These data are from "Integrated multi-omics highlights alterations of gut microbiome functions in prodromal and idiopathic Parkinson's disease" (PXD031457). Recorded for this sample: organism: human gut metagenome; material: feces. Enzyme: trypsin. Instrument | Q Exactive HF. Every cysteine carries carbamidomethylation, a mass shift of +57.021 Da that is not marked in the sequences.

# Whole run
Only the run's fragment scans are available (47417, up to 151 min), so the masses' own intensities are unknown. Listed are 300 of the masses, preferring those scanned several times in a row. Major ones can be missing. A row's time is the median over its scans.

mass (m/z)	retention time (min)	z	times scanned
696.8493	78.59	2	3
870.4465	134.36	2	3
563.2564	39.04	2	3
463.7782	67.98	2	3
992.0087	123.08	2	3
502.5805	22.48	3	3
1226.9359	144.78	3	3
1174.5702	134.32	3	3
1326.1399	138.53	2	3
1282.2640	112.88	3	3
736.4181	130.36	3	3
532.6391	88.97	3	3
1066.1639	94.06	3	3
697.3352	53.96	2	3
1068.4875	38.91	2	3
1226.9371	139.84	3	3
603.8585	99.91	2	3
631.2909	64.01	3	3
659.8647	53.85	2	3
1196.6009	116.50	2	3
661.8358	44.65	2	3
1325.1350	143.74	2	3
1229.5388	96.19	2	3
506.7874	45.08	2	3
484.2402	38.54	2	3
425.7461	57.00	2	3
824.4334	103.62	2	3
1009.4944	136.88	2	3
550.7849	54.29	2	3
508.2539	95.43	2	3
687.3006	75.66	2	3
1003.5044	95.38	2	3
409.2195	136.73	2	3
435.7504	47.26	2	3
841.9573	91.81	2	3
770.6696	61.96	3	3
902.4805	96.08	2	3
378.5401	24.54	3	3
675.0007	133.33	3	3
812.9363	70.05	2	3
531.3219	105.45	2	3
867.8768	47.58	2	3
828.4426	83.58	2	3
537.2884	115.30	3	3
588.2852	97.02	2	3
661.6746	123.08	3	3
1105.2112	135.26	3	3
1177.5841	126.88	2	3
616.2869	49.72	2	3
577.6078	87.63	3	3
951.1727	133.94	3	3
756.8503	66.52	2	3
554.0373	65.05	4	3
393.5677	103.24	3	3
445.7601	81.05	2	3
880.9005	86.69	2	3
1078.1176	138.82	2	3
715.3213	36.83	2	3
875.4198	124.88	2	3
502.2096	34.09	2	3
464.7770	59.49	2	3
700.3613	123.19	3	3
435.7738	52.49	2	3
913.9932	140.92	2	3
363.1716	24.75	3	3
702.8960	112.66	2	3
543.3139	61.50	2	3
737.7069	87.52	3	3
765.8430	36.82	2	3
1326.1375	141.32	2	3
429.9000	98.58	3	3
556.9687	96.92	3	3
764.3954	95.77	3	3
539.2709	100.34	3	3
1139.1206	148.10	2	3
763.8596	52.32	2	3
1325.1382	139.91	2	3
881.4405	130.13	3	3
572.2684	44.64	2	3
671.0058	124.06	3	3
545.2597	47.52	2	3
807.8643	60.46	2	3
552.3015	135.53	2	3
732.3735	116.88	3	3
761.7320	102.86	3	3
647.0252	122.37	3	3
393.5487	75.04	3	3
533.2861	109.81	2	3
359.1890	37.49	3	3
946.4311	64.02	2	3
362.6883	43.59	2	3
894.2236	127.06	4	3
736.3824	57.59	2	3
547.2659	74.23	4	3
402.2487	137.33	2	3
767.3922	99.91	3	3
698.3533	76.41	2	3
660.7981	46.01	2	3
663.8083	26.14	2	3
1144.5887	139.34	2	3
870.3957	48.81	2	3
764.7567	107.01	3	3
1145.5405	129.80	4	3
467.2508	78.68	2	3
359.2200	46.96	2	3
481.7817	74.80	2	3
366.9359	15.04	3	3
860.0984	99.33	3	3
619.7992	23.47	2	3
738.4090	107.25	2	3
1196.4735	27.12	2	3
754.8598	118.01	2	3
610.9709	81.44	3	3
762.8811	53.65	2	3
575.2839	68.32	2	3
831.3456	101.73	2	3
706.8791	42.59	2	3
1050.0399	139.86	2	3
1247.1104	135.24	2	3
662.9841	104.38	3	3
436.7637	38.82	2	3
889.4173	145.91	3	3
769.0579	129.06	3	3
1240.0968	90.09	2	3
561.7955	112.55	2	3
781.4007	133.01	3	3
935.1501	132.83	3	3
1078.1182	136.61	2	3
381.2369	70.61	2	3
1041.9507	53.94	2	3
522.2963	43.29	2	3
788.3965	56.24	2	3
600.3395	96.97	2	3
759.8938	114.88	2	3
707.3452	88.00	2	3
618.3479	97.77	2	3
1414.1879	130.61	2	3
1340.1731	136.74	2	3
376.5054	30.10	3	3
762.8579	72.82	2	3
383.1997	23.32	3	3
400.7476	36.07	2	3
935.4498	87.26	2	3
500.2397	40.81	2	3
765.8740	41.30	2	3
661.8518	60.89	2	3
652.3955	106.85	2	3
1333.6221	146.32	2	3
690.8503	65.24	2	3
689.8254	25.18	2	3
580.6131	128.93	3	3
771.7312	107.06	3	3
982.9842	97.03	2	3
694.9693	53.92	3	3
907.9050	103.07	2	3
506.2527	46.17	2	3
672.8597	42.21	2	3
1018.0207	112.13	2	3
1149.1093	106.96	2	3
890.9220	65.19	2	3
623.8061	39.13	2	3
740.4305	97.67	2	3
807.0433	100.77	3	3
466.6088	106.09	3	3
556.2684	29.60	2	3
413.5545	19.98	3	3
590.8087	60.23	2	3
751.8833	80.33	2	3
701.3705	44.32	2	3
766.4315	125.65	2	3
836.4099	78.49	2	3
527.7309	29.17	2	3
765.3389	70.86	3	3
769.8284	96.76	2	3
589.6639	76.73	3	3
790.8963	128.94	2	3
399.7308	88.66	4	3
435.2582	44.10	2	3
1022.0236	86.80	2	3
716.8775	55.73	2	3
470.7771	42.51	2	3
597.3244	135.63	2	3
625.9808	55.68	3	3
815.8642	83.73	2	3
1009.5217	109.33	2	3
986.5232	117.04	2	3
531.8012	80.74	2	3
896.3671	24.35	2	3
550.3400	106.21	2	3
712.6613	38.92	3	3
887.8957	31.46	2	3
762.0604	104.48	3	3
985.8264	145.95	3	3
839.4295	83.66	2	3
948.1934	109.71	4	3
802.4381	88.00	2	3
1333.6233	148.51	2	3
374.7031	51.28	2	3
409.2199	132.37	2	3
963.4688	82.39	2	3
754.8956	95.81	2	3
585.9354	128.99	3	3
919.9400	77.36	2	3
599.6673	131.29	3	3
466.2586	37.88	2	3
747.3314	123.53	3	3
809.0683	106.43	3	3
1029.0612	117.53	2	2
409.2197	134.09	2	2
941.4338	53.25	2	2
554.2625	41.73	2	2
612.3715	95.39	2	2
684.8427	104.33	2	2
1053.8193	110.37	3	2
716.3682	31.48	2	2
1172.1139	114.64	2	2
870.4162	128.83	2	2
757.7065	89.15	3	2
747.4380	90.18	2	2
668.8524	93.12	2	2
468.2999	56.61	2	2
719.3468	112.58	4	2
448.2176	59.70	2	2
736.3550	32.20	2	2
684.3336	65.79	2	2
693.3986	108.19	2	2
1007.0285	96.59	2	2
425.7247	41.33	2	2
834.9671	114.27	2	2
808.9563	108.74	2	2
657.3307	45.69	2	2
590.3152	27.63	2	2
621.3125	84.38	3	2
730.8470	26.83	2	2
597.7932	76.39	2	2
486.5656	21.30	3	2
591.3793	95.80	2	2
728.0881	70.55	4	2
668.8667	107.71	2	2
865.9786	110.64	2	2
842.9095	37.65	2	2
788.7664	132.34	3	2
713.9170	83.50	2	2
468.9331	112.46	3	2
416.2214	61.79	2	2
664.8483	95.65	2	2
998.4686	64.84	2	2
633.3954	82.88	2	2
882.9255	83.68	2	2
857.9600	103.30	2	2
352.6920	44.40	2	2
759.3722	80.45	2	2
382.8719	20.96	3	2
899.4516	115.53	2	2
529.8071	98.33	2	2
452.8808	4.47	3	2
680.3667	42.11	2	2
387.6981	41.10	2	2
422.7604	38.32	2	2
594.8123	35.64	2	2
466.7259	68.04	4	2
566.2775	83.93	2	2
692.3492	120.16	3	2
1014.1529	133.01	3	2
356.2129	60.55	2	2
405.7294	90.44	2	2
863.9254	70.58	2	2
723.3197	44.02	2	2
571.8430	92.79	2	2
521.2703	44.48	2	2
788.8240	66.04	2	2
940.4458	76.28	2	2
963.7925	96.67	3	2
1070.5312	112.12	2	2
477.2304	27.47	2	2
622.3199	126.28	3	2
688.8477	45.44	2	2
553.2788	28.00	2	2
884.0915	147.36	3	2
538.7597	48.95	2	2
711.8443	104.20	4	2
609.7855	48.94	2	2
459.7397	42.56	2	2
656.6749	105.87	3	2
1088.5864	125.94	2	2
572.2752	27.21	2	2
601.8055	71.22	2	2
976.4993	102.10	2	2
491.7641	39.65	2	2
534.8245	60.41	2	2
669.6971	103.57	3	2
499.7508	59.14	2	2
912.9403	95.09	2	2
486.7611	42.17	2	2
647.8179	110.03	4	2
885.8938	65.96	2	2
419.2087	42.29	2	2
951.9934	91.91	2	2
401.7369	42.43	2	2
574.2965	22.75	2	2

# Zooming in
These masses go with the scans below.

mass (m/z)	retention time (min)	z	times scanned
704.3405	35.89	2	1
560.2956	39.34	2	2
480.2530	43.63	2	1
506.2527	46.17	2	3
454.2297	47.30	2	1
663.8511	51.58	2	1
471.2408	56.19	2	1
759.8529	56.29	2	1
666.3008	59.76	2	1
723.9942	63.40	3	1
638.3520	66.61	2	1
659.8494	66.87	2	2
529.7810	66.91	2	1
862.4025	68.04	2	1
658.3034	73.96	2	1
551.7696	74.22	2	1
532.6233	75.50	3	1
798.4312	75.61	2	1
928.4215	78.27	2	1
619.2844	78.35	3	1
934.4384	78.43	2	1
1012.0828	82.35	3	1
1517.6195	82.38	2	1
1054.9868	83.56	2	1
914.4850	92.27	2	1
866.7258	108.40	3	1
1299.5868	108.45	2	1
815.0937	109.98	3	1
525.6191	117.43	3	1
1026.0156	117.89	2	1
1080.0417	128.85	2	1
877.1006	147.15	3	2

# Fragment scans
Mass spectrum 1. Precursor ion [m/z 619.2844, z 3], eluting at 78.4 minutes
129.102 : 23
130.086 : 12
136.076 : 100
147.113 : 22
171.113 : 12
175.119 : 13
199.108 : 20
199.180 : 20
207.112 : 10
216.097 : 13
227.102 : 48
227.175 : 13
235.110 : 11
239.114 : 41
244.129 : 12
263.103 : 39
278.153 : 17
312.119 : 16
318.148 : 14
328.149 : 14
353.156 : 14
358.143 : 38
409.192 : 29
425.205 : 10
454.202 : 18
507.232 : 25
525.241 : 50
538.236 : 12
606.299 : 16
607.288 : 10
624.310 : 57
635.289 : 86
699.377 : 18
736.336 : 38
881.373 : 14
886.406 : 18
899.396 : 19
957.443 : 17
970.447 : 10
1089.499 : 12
Peak annotations:
147.113	y1
278.153	y2
409.192	y3
538.236	y4
635.289	y5
318.148	y5++
736.336	y6
899.396	y7
239.114	b2
353.156	b3
454.202	b4
525.241	b5
624.310	b6
886.406	b8
957.443	b9
129.102	y1-H2O
130.086	y1-NH3
507.232	b5-H2O
606.299	b6-H2O
607.288	b6-NH3
171.113	internal AV
199.108	internal TP
207.112	internal AY-CO
216.097	internal NT
227.102	internal PE
235.110	internal AY
263.103	internal FD
328.149	internal TPE
358.143	internal PEM
136.076	Imm-Y
Candidate: THNTAVFDAYTPEMMK
Conf.: 99%

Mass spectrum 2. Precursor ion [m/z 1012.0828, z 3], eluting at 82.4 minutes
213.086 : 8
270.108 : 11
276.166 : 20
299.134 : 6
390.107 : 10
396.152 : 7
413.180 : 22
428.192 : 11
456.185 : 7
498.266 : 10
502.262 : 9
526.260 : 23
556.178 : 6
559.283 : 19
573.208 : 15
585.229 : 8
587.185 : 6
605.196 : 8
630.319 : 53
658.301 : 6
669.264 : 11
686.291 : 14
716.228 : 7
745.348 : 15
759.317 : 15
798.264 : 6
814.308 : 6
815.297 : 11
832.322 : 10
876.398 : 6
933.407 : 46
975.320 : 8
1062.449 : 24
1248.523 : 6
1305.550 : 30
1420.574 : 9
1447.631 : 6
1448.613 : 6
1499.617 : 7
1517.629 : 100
Peak annotations:
276.166	y2
502.262	y4
559.283	y5
630.319	y6
745.348	y7
933.407	y9
1062.449	y10
1248.523	y11
1305.550	y12
1420.574	y13
759.317	y14++
390.107	b3
605.196	b5
832.322	b7
587.185	b5-H2O
716.228	b6-NH3
814.308	b7-H2O
815.297	b7-NH3
975.320	b8-NH3
213.086	internal PD
270.108	internal PDG
299.134	internal PSN
413.180	internal PSNN
456.185	internal PDGW
526.260	internal PSNNI
585.229	internal PDGWE
Candidate: NDCNTQVCPSNNIPDGWEGMDAGPETR
Conf.: 99%

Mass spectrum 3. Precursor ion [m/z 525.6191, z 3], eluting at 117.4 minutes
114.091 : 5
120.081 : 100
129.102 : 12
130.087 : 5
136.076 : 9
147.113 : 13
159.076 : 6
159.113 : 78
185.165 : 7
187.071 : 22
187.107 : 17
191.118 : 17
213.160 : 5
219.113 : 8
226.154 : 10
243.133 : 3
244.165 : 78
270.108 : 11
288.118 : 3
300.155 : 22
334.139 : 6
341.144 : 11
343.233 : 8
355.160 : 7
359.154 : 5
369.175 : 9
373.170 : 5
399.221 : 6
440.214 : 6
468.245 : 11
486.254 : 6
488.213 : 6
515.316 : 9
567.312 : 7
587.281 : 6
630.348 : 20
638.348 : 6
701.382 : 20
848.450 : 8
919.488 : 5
Peak annotations:
147.113	y1
244.165	y2
343.233	y3
515.316	y5
630.348	y6
701.382	y7
848.450	y8
919.488	y9
187.107	b2
373.170	b4
486.254	b5
129.102	y1-H2O
130.087	y1-NH3
226.154	y2-H2O
355.160	b4-H2O
468.245	b5-H2O
567.312	b6-H2O
638.348	b7-H2O
159.113	a2
159.076	internal GE-CO
185.165	internal LV-CO
187.071	internal GE
191.118	internal AF-CO
213.160	internal LV
219.113	internal AF
243.133	internal EL
270.108	internal DAT-H2O
288.118	internal DAT
300.155	internal GEL
334.139	internal FAD
359.154	internal ADAT
399.221	internal VGEL
120.081	Imm-F
Candidate: SVGELVAAFADATVPK
Conf.: 99%

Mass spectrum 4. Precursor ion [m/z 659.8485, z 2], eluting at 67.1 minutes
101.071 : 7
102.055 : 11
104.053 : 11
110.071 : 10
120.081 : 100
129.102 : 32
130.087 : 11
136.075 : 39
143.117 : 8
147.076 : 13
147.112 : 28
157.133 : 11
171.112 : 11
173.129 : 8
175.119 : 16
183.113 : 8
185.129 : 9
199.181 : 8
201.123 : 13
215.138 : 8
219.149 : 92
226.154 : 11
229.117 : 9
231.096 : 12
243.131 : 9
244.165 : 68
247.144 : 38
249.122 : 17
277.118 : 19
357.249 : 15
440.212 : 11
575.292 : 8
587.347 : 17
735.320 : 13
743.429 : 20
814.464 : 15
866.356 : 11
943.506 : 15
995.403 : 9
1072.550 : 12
Peak annotations:
147.112	y1
244.165	y2
357.249	y3
743.429	y7
814.464	y8
943.506	y9
1072.550	y10
247.144	b2
129.102	y1-H2O
130.087	y1-NH3
226.154	y2-H2O
219.149	a2
173.129	internal VT-CO
183.113	internal VT-H2O
201.123	internal VT
215.138	internal EL-CO
231.096	internal TE
243.131	internal EL
249.122	internal FE-CO
277.118	internal FE
102.055	Imm-E
120.081	Imm-F
Candidate: VFEEAGVTELPK
Conf.: 99%

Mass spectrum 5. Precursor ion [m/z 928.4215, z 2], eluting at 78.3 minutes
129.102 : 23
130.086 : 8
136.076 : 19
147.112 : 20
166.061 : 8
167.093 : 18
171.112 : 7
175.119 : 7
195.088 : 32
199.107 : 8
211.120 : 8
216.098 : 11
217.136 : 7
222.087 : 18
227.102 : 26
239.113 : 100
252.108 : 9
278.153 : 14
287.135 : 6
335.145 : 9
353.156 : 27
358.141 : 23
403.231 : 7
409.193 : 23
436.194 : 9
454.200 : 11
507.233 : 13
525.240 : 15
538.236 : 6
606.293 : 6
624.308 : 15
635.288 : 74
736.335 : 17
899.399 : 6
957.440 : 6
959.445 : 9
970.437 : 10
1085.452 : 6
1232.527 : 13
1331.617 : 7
Same neutral mass as scan 1, at another charge and at about the same time. Shared peaks include scan 1's b9, y1, y2, y3, y4, y5, y6 and y7.
Peak annotations:
147.112	y1
278.153	y2
409.193	y3
538.236	y4
635.288	y5
736.335	y6
899.399	y7
970.437	y8
1085.452	y9
1232.527	y10
239.113	b2
353.156	b3
454.200	b4
525.240	b5
624.308	b6
957.440	b9
129.102	y1-H2O
130.086	y1-NH3
335.145	b3-H2O
436.194	b4-H2O
507.233	b5-H2O
606.293	b6-H2O
211.120	a2
171.112	internal AV
199.107	internal TP
216.098	internal NT
227.102	internal PE
252.108	internal HN
287.135	internal NTA
358.141	internal PEM
136.076	Imm-Y
Candidate: THNTAVFDAYTPEMMK
Conf.: 99%

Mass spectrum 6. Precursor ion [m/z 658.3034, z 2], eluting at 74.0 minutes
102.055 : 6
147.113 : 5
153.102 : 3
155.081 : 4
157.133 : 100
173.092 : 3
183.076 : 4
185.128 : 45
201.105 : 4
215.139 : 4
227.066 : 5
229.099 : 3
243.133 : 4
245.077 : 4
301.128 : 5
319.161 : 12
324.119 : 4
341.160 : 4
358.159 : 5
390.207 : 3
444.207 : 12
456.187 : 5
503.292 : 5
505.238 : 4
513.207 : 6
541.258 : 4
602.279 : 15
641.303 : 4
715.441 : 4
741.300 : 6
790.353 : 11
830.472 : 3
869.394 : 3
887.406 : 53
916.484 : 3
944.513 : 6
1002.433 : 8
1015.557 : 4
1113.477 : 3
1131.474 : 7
Peak annotations:
147.113	y1
319.161	y3
505.238	y4
790.353	y7
887.406	y8
444.207	y8++
1002.433	y9
1131.474	y10
185.128	b2
641.303	y6-H2O
869.394	y8-H2O
157.133	a2
155.081	internal GP
201.105	internal PM-CO
215.139	internal LE-CO
227.066	internal ED-H2O
229.099	internal PM
243.133	internal LE
245.077	internal ED
341.160	internal GPW
358.159	internal LED
456.187	internal PWGD
102.055	Imm-E
Candidate: ALEDPMGPWGDK
Conf.: 99%

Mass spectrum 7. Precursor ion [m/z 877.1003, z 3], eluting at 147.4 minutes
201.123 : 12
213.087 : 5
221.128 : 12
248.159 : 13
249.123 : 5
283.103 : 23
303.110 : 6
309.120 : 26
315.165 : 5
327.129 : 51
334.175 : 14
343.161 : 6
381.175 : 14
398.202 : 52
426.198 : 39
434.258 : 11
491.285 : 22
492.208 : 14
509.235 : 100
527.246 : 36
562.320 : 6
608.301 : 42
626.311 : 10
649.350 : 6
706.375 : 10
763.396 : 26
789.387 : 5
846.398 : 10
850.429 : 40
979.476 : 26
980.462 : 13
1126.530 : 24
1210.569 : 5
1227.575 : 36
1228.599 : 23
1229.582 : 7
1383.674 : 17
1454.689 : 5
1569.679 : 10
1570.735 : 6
Peak annotations: none
Candidate: none found

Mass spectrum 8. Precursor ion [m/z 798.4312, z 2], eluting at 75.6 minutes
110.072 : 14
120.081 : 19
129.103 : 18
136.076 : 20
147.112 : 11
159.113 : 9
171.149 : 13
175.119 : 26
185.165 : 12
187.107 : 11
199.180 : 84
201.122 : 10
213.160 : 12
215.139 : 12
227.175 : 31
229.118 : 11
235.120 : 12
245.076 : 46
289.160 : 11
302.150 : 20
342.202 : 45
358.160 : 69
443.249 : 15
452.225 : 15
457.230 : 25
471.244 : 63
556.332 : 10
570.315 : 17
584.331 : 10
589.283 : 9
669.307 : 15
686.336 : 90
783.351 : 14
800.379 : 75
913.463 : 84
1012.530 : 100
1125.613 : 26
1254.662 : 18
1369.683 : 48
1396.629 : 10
Peak annotations:
175.119	y1
289.160	y2
452.225	y3
589.283	y4
686.336	y5
800.379	y6
913.463	y7
1012.530	y8
1125.613	y9
1254.662	y10
1369.683	y11
227.175	b2
342.202	b3
471.244	b4
584.331	b5
669.307	y5-NH3
783.351	y6-NH3
199.180	a2
443.249	a4
556.332	a5
185.165	internal IV-CO
201.122	internal ID-CO
213.160	internal IV
229.118	internal ID
235.120	internal PH
245.076	internal DE
358.160	internal IDE
457.230	internal DEIV
110.072	Imm-H
136.076	Imm-Y
Candidate: LIDEIVINPHYNR
Conf.: 99%

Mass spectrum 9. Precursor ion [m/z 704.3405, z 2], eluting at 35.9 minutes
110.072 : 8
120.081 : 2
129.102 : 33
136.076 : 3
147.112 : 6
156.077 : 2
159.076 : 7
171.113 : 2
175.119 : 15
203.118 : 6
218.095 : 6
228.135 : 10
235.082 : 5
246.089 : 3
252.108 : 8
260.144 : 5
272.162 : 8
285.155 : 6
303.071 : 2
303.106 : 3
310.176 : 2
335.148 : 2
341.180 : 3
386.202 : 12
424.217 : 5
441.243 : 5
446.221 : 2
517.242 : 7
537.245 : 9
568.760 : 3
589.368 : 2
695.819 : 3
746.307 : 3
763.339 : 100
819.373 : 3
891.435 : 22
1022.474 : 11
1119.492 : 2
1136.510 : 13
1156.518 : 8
Peak annotations:
175.119	y1
335.148	y2
537.245	y4
763.339	y6
891.435	y7
446.221	y7++
1022.474	y8
1136.510	y9
568.760	y9++
159.076	b2
272.162	b3
386.202	b4
517.242	b5
746.307	y6-NH3
1119.492	y9-NH3
695.819	prec-NH3++
171.113	internal GI
218.095	internal NM-CO
228.135	internal IN
246.089	internal NM
260.144	internal MK
285.155	internal GIN
Candidate: TGINMKPETTCR
Conf.: 99%

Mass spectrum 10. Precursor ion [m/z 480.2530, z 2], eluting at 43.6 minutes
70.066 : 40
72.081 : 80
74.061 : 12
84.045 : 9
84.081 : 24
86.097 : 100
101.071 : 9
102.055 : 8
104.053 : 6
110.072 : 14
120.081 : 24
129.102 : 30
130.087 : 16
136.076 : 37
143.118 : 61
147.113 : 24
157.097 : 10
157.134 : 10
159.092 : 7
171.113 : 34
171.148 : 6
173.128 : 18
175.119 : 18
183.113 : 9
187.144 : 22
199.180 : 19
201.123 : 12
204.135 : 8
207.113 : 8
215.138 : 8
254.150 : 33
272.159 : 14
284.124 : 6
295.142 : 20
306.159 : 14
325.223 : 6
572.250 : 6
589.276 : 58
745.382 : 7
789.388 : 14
Peak annotations:
175.119	y1
306.159	y2
589.276	y5
295.142	y5++
789.388	y7
171.113	b2
272.159	b3
572.250	y5-NH3
254.150	b3-H2O
143.118	a2
173.128	internal VT-CO
183.113	internal VT-H2O
201.123	internal VT
284.124	internal PGE
70.066	Imm-P
72.081	Imm-V
74.061	Imm-T
84.045	Imm-E-H2O
102.055	Imm-E
104.053	Imm-M
Candidate: AVTVPGEMR
Conf.: 80%

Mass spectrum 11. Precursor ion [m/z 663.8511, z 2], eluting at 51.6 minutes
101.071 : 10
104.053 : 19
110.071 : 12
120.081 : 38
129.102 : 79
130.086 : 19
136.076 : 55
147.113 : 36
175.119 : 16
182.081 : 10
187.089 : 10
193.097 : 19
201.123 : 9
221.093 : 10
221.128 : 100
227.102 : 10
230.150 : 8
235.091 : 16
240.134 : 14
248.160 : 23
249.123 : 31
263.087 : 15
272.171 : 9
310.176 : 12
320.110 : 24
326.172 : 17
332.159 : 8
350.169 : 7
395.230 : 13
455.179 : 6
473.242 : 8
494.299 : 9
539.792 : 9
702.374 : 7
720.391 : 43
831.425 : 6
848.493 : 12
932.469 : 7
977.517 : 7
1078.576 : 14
Peak annotations:
147.113	y1
248.160	y2
395.230	y3
494.299	y4
720.391	y6
848.493	y7
977.517	y8
1078.576	y9
539.792	y9++
249.123	b2
350.169	b3
932.469	b8
129.102	y1-H2O
130.086	y1-NH3
230.150	y2-H2O
702.374	y6-H2O
332.159	b3-H2O
221.128	a2
227.102	internal PE
326.172	internal PEV
473.242	internal PEVF
120.081	Imm-F
Candidate: TFTEKPEVFTK
Conf.: 99%

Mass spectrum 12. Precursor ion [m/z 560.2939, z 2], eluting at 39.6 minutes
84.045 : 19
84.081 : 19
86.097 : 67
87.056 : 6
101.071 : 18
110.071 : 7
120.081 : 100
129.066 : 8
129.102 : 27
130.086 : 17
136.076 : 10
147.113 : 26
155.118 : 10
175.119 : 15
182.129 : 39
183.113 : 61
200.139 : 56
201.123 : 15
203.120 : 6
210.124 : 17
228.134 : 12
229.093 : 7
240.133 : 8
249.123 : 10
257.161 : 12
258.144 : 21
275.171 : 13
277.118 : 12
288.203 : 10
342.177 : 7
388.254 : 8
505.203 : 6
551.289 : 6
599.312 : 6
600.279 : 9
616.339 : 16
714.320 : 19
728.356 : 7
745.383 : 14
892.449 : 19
Peak annotations:
147.113	y1
275.171	y2
388.254	y3
616.339	y5
745.383	y6
892.449	y7
228.134	b2
129.102	y1-H2O
130.086	y1-NH3
257.161	y2-H2O
258.144	y2-NH3
599.312	y5-NH3
728.356	y6-NH3
210.124	b2-H2O
600.279	b5-H2O
714.320	b6-H2O
101.071	a1
200.139	a2
551.289	prec-H2O++
229.093	internal NN
249.123	internal FE-CO
277.118	internal FE
342.177	internal NNL
505.203	internal FENN
84.045	Imm-E-H2O
84.081	Imm-K-NH3
86.097	Imm-L/I
87.056	Imm-N
120.081	Imm-F
Candidate: QVFENNLQK
Conf.: 99%

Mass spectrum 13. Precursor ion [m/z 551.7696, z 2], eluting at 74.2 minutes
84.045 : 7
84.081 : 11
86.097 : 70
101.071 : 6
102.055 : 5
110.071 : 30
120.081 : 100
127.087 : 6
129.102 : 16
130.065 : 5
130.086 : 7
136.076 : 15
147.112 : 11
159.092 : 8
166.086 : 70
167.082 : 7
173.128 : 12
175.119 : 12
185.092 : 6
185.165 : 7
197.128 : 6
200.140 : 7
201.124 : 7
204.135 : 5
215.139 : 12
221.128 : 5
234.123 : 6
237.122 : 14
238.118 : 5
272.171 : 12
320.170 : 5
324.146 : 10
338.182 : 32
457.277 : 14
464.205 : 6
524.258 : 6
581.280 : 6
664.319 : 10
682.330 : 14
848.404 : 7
Peak annotations:
166.086	y1
237.122	y2
201.124	b2
338.182	b3
524.258	b4
581.280	b5
682.330	b6
320.170	b3-H2O
664.319	b6-H2O
848.404	b8-H2O
173.128	a2
167.082	internal PS-H2O
185.092	internal PS
324.146	internal HW
110.071	Imm-H
120.081	Imm-F
159.092	Imm-W
Candidate: TVHWGTPSAF
Conf.: 99%

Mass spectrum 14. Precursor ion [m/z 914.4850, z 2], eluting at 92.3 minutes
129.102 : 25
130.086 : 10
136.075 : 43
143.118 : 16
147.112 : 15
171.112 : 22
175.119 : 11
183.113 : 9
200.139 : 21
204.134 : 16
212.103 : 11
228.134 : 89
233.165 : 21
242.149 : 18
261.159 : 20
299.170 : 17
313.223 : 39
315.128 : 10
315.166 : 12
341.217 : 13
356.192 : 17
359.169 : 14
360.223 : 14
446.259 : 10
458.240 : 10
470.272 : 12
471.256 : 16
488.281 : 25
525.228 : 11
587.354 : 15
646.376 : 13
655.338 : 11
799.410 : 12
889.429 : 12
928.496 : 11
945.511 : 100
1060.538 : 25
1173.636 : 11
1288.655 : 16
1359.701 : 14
Peak annotations:
147.112	y1
360.223	y3
488.281	y4
587.354	y5
945.511	y8
1060.538	y9
1288.655	y11
171.112	b2
228.134	b3
341.217	b4
655.338	b7
129.102	y1-H2O
130.086	y1-NH3
470.272	y4-H2O
471.256	y4-NH3
143.118	a2
200.139	a3
313.223	a4
212.103	internal PN
242.149	internal LQ
299.170	internal GLQ
315.128	internal QAD
356.192	internal GGLQ
359.169	internal PNF
458.240	internal PNFV
Candidate: IGGLQADIDPNFVQNVK
Conf.: 99%

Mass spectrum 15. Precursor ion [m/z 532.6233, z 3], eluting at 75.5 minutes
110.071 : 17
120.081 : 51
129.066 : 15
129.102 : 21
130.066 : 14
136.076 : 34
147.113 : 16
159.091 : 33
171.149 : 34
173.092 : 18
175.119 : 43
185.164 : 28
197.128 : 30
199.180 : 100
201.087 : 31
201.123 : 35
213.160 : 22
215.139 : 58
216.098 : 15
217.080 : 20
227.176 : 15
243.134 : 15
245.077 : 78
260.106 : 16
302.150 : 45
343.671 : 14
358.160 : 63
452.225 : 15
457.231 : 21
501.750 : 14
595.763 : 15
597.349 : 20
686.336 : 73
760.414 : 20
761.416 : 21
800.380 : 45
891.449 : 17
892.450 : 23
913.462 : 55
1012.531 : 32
The same neutral mass as scan 8, at another charge and at about the same time. Shared peaks include that scan's b2, y1, y3, y5, y6, y7 and y8.
Peak annotations:
175.119	y1
452.225	y3
686.336	y5
343.671	y5++
800.380	y6
913.462	y7
457.231	y7++
1012.531	y8
227.176	b2
199.180	a2
358.160	internal IDE
110.071	Imm-H
136.076	Imm-Y
Candidate: LIDEIVINPHYNR
Conf.: 99%

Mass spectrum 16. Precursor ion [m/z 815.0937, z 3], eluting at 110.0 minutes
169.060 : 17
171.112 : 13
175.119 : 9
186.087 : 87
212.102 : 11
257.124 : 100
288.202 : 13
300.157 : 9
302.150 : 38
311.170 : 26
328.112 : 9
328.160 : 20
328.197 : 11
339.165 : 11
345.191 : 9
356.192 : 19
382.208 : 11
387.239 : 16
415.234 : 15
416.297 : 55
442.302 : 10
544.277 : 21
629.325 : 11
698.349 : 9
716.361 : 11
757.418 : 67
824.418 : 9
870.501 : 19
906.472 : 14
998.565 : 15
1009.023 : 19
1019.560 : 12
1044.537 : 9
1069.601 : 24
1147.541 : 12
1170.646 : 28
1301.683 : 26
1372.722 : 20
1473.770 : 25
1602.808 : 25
Peak annotations:
416.297	y3
757.418	y6
870.501	y7
998.565	y8
1069.601	y9
1170.646	y10
1301.683	y11
1372.722	y12
1473.770	y13
1602.808	y14
1009.023	y18++
1044.537	y19++
186.087	b2
257.124	b3
356.192	b4
169.060	b2-NH3
339.165	b4-NH3
328.197	a4
171.112	internal AV
302.150	internal PGF
415.234	internal PGFI
544.277	internal PGFIE
Candidate: ANAVAPGFIETAMTAQLPEDIRK
Conf.: 99%

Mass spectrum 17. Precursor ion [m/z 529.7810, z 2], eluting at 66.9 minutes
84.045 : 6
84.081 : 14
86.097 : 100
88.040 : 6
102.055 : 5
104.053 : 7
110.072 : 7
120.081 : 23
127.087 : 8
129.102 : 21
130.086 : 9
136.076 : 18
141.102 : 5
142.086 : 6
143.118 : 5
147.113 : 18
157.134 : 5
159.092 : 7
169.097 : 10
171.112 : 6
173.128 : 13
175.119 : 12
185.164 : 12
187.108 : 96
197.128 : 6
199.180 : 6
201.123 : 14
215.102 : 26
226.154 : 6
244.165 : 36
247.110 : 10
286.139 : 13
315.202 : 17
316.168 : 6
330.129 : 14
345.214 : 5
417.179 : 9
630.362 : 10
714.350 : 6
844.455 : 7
Peak annotations:
147.113	y1
244.165	y2
315.202	y3
630.362	y6
844.455	y8
215.102	b2
330.129	b3
129.102	y1-H2O
130.086	y1-NH3
226.154	y2-H2O
88.040	a1
187.108	a2
141.102	internal AP-CO
143.118	internal VA-CO
169.097	internal AP
171.112	internal VA
286.139	internal DVA
316.168	internal AMI
417.179	internal DVAM
84.081	Imm-K-NH3
86.097	Imm-L/I
104.053	Imm-M
Candidate: DVDVAMIAPK
Conf.: 99%

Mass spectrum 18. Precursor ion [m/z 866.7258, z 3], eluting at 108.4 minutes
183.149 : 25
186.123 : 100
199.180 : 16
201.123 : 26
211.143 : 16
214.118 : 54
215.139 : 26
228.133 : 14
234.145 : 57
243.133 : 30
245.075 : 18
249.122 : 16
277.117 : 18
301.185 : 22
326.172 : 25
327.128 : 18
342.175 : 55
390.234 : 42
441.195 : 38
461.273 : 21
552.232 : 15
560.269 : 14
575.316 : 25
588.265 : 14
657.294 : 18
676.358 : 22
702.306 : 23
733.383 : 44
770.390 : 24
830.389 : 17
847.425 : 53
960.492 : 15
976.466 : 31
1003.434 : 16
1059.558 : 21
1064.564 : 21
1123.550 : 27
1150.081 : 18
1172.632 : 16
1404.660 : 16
Peak annotations:
234.145	y2
390.234	y4
461.273	y5
575.316	y6
676.358	y7
733.383	y8
847.425	y9
976.466	y10
1123.550	y11
214.118	b2
342.175	b3
830.389	y9-NH3
186.123	a2
183.149	internal PL-CO
211.143	internal PL
228.133	internal VQ
245.075	internal DE
249.122	internal EF-CO
277.117	internal EF
326.172	internal PLD
441.195	internal PLDD
588.265	internal PLDDF
702.306	internal PLDDFN
Candidate: NVQPLDDFNWDEFENGTNAGVSK selected as M+2
Conf.: 98%

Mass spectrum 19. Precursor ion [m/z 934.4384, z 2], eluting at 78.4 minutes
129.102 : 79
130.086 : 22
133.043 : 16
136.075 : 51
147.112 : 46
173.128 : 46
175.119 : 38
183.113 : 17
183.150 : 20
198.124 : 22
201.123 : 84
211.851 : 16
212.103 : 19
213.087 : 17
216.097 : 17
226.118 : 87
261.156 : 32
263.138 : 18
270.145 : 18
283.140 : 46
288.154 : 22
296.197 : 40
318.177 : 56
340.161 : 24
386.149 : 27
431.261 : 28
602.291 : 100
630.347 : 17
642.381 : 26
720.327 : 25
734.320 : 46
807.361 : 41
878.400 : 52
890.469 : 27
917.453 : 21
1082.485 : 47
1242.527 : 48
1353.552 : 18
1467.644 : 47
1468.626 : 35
Peak annotations:
147.112	y1
261.156	y2
318.177	y3
431.261	y4
720.327	y6
807.361	y7
878.400	y8
1082.485	y10
1242.527	y11
1467.644	y13
734.320	y13++
201.123	b2
129.102	y1-H2O
130.086	y1-NH3
1353.552	y12-NH3
183.113	b2-H2O
296.197	b3-H2O
173.128	a2
198.124	internal PQ-CO
226.118	internal PQ
270.145	internal SLS-H2O
288.154	internal SLS
386.149	internal PQC
133.043	Imm-C(cam)
Candidate: LSLSPQCGFASCEIGNK
Conf.: 99%

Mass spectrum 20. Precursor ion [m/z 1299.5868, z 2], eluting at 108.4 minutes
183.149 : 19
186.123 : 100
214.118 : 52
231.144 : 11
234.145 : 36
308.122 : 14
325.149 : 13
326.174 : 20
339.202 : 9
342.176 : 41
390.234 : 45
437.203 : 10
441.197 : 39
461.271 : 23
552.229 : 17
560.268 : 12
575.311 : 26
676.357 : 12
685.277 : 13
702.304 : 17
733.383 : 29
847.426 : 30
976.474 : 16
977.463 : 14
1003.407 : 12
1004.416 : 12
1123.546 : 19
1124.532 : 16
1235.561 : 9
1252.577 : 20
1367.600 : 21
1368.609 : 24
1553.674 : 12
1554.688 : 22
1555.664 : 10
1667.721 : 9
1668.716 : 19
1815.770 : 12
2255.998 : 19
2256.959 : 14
Peak annotations:
234.145	y2
390.234	y4
461.271	y5
575.311	y6
676.357	y7
733.383	y8
847.426	y9
976.474	y10
1123.546	y11
1252.577	y12
1367.600	y13
1553.674	y14
1667.721	y15
214.118	b2
342.176	b3
1235.561	y12-NH3
325.149	b3-NH3
186.123	a2
339.202	internal QPL
441.197	internal PLDD
702.304	internal PLDDFN
1368.609	y13 isotope
1554.688	y14 isotope
1668.716	y15 isotope
Candidate: NVQPLDDFNWDEFENGTNAGVSK selected as M+2
Conf.: 95%

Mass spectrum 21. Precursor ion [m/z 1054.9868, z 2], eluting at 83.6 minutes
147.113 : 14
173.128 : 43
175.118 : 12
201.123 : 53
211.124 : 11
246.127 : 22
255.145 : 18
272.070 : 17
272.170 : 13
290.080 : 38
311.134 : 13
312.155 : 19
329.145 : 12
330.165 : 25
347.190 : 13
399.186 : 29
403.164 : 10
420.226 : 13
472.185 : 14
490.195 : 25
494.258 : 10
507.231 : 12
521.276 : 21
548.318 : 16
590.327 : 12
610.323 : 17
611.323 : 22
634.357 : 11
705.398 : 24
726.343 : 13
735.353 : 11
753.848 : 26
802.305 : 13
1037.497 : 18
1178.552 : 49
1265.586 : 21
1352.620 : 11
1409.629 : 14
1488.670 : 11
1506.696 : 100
Peak annotations: none
Candidate: no reliable match

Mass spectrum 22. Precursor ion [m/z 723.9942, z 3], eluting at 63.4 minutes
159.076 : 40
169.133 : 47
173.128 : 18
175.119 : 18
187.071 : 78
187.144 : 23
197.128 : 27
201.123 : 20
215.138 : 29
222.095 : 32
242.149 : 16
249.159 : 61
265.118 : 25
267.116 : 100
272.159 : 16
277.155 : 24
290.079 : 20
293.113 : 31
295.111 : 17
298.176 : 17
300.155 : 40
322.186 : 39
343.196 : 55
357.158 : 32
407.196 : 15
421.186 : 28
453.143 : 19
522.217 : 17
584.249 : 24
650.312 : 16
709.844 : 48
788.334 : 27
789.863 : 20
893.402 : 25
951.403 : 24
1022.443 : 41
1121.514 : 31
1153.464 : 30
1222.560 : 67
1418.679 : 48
Peak annotations:
407.196	y3
522.217	y4
650.312	y5
893.402	y7
1022.443	y8
1121.514	y9
1222.560	y10
1418.679	y12
709.844	y12++
789.863	y13++
187.071	b2
300.155	b3
159.076	a2
272.159	a3
298.176	internal PVT
357.158	internal CPV
453.143	internal YEC
Candidate: GELYECPVTVENEKDMEK
Conf.: 99%

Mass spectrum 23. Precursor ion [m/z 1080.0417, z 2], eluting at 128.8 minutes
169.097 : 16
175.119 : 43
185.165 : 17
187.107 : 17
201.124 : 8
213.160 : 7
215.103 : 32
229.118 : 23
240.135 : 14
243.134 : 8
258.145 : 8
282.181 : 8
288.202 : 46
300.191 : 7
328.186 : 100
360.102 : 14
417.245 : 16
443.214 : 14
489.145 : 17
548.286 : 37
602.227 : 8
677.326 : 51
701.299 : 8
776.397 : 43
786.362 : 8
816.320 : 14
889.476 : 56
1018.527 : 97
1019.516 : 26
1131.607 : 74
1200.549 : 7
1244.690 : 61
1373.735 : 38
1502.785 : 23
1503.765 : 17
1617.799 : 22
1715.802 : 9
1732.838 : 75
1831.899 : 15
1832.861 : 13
Peak annotations:
175.119	y1
288.202	y2
417.245	y3
548.286	y4
677.326	y5
776.397	y6
889.476	y7
1018.527	y8
1131.607	y9
1244.690	y10
1373.735	y11
1502.785	y12
1617.799	y13
1732.838	y14
1831.899	y15
215.103	b2
328.186	b3
1715.802	y14-NH3
187.107	a2
300.191	a3
185.165	internal LV-CO
201.124	internal DL-CO
213.160	internal LV
229.118	internal DL
243.134	internal EL
360.102	internal DDE
443.214	internal DLVD
489.145	internal DDEE
Candidate: VDLVDDEELLELVEMEIR
Conf.: 99%

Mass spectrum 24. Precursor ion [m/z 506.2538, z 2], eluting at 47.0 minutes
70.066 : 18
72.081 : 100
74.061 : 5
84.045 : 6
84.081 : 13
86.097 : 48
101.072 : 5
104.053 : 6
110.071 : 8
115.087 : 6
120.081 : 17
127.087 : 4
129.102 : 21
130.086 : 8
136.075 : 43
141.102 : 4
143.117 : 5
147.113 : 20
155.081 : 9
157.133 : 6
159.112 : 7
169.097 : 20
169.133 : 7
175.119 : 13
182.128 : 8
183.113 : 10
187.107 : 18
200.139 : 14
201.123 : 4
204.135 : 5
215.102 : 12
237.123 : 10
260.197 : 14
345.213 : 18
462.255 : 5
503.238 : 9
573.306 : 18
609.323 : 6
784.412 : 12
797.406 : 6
Peak annotations:
147.113	y1
260.197	y2
462.255	y4
609.323	y5
797.406	y7
215.102	b2
129.102	y1-H2O
130.086	y1-NH3
187.107	a2
72.081	Imm-V
74.061	Imm-T
84.081	Imm-K-NH3
86.097	Imm-L/I
120.081	Imm-F
Candidate: VDSTFSDLK
Conf.: 99%

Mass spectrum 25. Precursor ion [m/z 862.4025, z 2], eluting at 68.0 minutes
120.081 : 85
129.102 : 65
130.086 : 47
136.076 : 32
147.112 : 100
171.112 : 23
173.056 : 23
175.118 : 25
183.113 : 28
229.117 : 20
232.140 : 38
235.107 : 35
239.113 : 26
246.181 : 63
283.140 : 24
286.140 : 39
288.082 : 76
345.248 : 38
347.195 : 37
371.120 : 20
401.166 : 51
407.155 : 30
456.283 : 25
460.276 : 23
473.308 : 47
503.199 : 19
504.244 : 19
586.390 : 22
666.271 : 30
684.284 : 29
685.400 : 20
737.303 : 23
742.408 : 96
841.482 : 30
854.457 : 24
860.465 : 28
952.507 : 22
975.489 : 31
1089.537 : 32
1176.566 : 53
Peak annotations:
147.112	y1
246.181	y2
345.248	y3
473.308	y4
586.390	y5
860.465	y7
975.489	y8
1089.537	y9
1176.566	y10
171.112	b2
286.140	b3
401.166	b4
129.102	y1-H2O
130.086	y1-NH3
456.283	y4-NH3
173.056	internal GD
235.107	internal FS
288.082	internal GDN(deam)
120.081	Imm-F
Candidate: IGDN(deam)FSNDCNIQVVK
Conf.: 99%

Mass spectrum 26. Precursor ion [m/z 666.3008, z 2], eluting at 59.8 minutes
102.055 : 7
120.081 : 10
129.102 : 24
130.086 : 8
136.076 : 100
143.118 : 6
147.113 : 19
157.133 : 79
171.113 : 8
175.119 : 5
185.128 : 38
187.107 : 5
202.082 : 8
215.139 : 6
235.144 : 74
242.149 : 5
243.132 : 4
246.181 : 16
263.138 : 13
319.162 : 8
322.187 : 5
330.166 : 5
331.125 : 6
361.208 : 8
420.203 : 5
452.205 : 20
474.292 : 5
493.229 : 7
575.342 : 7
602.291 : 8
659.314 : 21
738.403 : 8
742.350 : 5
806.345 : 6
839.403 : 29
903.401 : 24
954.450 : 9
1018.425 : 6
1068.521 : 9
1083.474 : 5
Relative to scan 6, the neutral mass is about 15.99 Da heavier. Shared peaks include that scan's b2, y1 and y3. Moved by the same mass, divided by the ion's charge: scan 6's y7 to 806.345, y8 to 903.401, y8++ to 452.205, y9 to 1018.425.
Peak annotations:
147.113	y1
319.162	y3
602.291	y5
659.314	y6
806.345	y7
903.401	y8
452.205	y8++
1018.425	y9
185.128	b2
129.102	y1-H2O
130.086	y1-NH3
742.350	y7-CH4SO
839.403	y8-CH4SO
420.203	y8-CH4SO++
1083.474	y10-CH4SO
157.133	a2
102.055	Imm-E
Candidate: ALEDPM(ox)GPWGDK
Conf.: 99%

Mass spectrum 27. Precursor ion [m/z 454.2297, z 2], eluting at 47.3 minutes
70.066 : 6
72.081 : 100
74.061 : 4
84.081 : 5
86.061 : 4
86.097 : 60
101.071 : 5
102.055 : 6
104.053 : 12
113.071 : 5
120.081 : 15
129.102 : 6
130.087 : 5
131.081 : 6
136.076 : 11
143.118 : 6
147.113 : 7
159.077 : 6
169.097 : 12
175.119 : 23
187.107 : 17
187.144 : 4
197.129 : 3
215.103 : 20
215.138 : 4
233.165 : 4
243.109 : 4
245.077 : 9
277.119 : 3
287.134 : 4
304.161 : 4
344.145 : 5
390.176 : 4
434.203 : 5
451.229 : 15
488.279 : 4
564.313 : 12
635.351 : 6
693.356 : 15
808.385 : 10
Peak annotations:
175.119	y1
304.161	y2
451.229	y3
564.313	y4
693.356	y5
808.385	y6
215.103	b2
344.145	b3
287.134	y2-NH3
434.203	y3-NH3
187.107	a2
245.077	internal DE
277.119	internal FE
72.081	Imm-V
86.097	Imm-L/I
102.055	Imm-E
120.081	Imm-F
Candidate: VDEIFER
Conf.: 99%

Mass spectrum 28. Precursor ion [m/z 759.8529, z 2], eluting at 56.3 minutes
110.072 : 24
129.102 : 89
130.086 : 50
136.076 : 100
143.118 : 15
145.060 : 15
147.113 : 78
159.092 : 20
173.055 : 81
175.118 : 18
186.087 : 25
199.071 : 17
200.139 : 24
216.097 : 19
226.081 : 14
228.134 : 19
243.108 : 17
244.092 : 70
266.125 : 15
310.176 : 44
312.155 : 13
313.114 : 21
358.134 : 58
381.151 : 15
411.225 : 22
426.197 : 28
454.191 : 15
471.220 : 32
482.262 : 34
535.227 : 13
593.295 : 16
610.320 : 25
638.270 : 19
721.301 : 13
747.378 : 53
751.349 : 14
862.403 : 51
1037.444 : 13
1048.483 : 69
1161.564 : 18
Peak annotations:
147.113	y1
310.176	y2
411.225	y3
482.262	y4
610.320	y5
747.378	y6
862.403	y7
1048.483	y8
1161.564	y9
173.055	b2
244.092	b3
358.134	b4
471.220	b5
1037.444	b9
129.102	y1-H2O
130.086	y1-NH3
593.295	y5-NH3
226.081	b3-H2O
454.191	b5-NH3
145.060	a2
216.097	a3
186.087	internal AN
200.139	internal NL-CO
228.134	internal NL
243.108	internal GAN
266.125	internal HQ
381.151	internal DHQ
110.072	Imm-H
136.076	Imm-Y
159.092	Imm-W
Candidate: DGANLWDHQATYK
Conf.: 99%

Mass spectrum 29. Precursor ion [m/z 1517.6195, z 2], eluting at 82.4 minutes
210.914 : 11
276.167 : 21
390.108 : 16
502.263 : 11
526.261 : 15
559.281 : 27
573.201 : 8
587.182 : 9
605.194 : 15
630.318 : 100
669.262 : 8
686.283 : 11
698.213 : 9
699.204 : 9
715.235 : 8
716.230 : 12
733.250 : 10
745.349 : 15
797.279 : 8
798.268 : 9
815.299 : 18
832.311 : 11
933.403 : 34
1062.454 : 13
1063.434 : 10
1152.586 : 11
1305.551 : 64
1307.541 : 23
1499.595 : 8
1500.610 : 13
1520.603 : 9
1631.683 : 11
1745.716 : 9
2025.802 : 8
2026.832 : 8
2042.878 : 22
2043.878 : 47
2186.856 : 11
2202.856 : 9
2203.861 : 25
The same neutral mass as scan 2, in a different charge state and at about the same time. Recurring here: scan 2's y2, y4, y5, y6, y7, y9, y10 and y12.
Peak annotations:
276.167	y2
502.263	y4
559.281	y5
630.318	y6
745.349	y7
933.403	y9
1062.454	y10
1305.551	y12
2042.878	y19
390.108	b3
605.194	b5
733.250	b6
832.311	b7
587.182	b5-H2O
715.235	b6-H2O
716.230	b6-NH3
815.299	b7-NH3
1499.595	b13-H2O
1500.610	b13-NH3
526.261	internal PSNNI
2043.878	y19 isotope
Candidate: NDCNTQVCPSNNIPDGWEGMDAGPETR
Conf.: 99%

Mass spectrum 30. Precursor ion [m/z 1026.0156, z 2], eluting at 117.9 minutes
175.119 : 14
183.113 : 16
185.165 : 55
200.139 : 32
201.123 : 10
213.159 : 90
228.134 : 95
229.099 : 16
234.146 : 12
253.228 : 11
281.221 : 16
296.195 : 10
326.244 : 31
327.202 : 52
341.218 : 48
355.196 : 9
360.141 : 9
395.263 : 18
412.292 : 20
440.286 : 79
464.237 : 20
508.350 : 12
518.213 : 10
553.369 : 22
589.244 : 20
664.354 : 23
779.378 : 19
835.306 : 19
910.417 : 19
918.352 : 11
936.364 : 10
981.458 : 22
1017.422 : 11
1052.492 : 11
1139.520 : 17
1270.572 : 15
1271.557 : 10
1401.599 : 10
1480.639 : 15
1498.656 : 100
Peak annotations:
234.146	y2
464.237	y4
664.354	y6
779.378	y7
910.417	y8
981.458	y9
1052.492	y10
1139.520	y11
1270.572	y12
1401.599	y13
1498.656	y14
213.159	b2
326.244	b3
440.286	b4
553.369	b5
1480.639	y14-H2O
185.165	a2
412.292	a4
183.113	internal TV-H2O
200.139	internal LN-CO
201.123	internal TV
228.134	internal LN
229.099	internal PM
327.202	internal VLN
341.218	internal LNI
360.141	internal PMM
518.213	internal PMMSA
589.244	internal PMMSAA
Candidate: IVLNIPMMSAAMDTVTESK
Conf.: 99%

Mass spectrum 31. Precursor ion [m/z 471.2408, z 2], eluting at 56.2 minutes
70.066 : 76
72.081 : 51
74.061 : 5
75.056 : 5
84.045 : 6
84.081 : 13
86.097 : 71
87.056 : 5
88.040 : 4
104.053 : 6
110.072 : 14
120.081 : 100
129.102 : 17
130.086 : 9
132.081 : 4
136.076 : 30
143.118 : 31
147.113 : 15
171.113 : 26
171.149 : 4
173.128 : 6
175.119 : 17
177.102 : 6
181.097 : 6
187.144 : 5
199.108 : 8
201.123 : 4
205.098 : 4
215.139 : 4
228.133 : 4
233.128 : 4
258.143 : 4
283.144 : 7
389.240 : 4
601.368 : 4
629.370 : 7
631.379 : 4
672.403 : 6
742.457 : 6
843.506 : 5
Peak annotations:
147.113	y1
389.240	y3
205.098	b2
129.102	y1-H2O
130.086	y1-NH3
258.143	y2-H2O
177.102	a2
84.045	Imm-E-H2O
84.081	Imm-K-NH3
86.097	Imm-L/I
87.056	Imm-N
120.081	Imm-F
Candidate: FGNSFLEK
Conf.: 85%

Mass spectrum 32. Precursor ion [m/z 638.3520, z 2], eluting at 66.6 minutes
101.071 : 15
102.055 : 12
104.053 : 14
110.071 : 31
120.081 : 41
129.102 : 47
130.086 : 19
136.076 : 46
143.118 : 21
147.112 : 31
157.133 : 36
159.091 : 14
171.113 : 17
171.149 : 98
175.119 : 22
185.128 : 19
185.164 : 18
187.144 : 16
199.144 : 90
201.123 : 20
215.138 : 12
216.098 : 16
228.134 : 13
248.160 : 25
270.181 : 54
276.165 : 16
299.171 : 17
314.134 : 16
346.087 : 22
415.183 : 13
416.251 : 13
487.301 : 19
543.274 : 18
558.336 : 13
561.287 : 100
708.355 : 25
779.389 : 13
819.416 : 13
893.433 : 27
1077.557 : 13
Peak annotations:
147.112	y1
248.160	y2
561.287	y5
708.355	y6
779.389	y7
893.433	y8
1077.557	y10
199.144	b2
270.181	b3
129.102	y1-H2O
130.086	y1-NH3
543.274	y5-H2O
171.149	a2
143.118	internal VA-CO
157.133	internal AI-CO
171.113	internal VA
185.128	internal AI
228.134	internal IN
299.171	internal AIN
314.134	internal PTD
415.183	internal PTDT
120.081	Imm-F
Candidate: VVAINAFPTDTK
Conf.: 99%

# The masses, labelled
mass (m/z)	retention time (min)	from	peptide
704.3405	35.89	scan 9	TGINMKPETTCR
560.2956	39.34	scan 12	QVFENNLQK
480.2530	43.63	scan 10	AVTVPGEMR (uncertain)
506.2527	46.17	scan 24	VDSTFSDLK
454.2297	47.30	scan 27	VDEIFER
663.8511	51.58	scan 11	TFTEKPEVFTK
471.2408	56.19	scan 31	FGNSFLEK
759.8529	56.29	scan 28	DGANLWDHQATYK
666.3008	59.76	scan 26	ALEDPM(ox)GPWGDK
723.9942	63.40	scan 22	GELYECPVTVENEKDMEK
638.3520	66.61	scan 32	VVAINAFPTDTK
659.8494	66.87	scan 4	VFEEAGVTELPK
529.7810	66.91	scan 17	DVDVAMIAPK
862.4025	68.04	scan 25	IGDN(deam)FSNDCNIQVVK
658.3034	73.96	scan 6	ALEDPMGPWGDK
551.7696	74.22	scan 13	TVHWGTPSAF
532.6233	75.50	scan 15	LIDEIVINPHYNR
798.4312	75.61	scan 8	LIDEIVINPHYNR
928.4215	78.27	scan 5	THNTAVFDAYTPEMMK
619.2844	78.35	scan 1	THNTAVFDAYTPEMMK
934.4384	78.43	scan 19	LSLSPQCGFASCEIGNK
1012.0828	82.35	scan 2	NDCNTQVCPSNNIPDGWEGMDAGPETR
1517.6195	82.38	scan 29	NDCNTQVCPSNNIPDGWEGMDAGPETR
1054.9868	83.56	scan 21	unknown
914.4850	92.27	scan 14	IGGLQADIDPNFVQNVK
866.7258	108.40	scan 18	NVQPLDDFNWDEFENGTNAGVSK selected as M+2
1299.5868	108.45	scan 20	NVQPLDDFNWDEFENGTNAGVSK selected as M+2
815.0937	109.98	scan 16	ANAVAPGFIETAMTAQLPEDIRK
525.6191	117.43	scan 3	SVGELVAAFADATVPK
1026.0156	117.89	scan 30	IVLNIPMMSAAMDTVTESK
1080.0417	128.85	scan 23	VDLVDDEELLELVEMEIR
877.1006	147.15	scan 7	unknown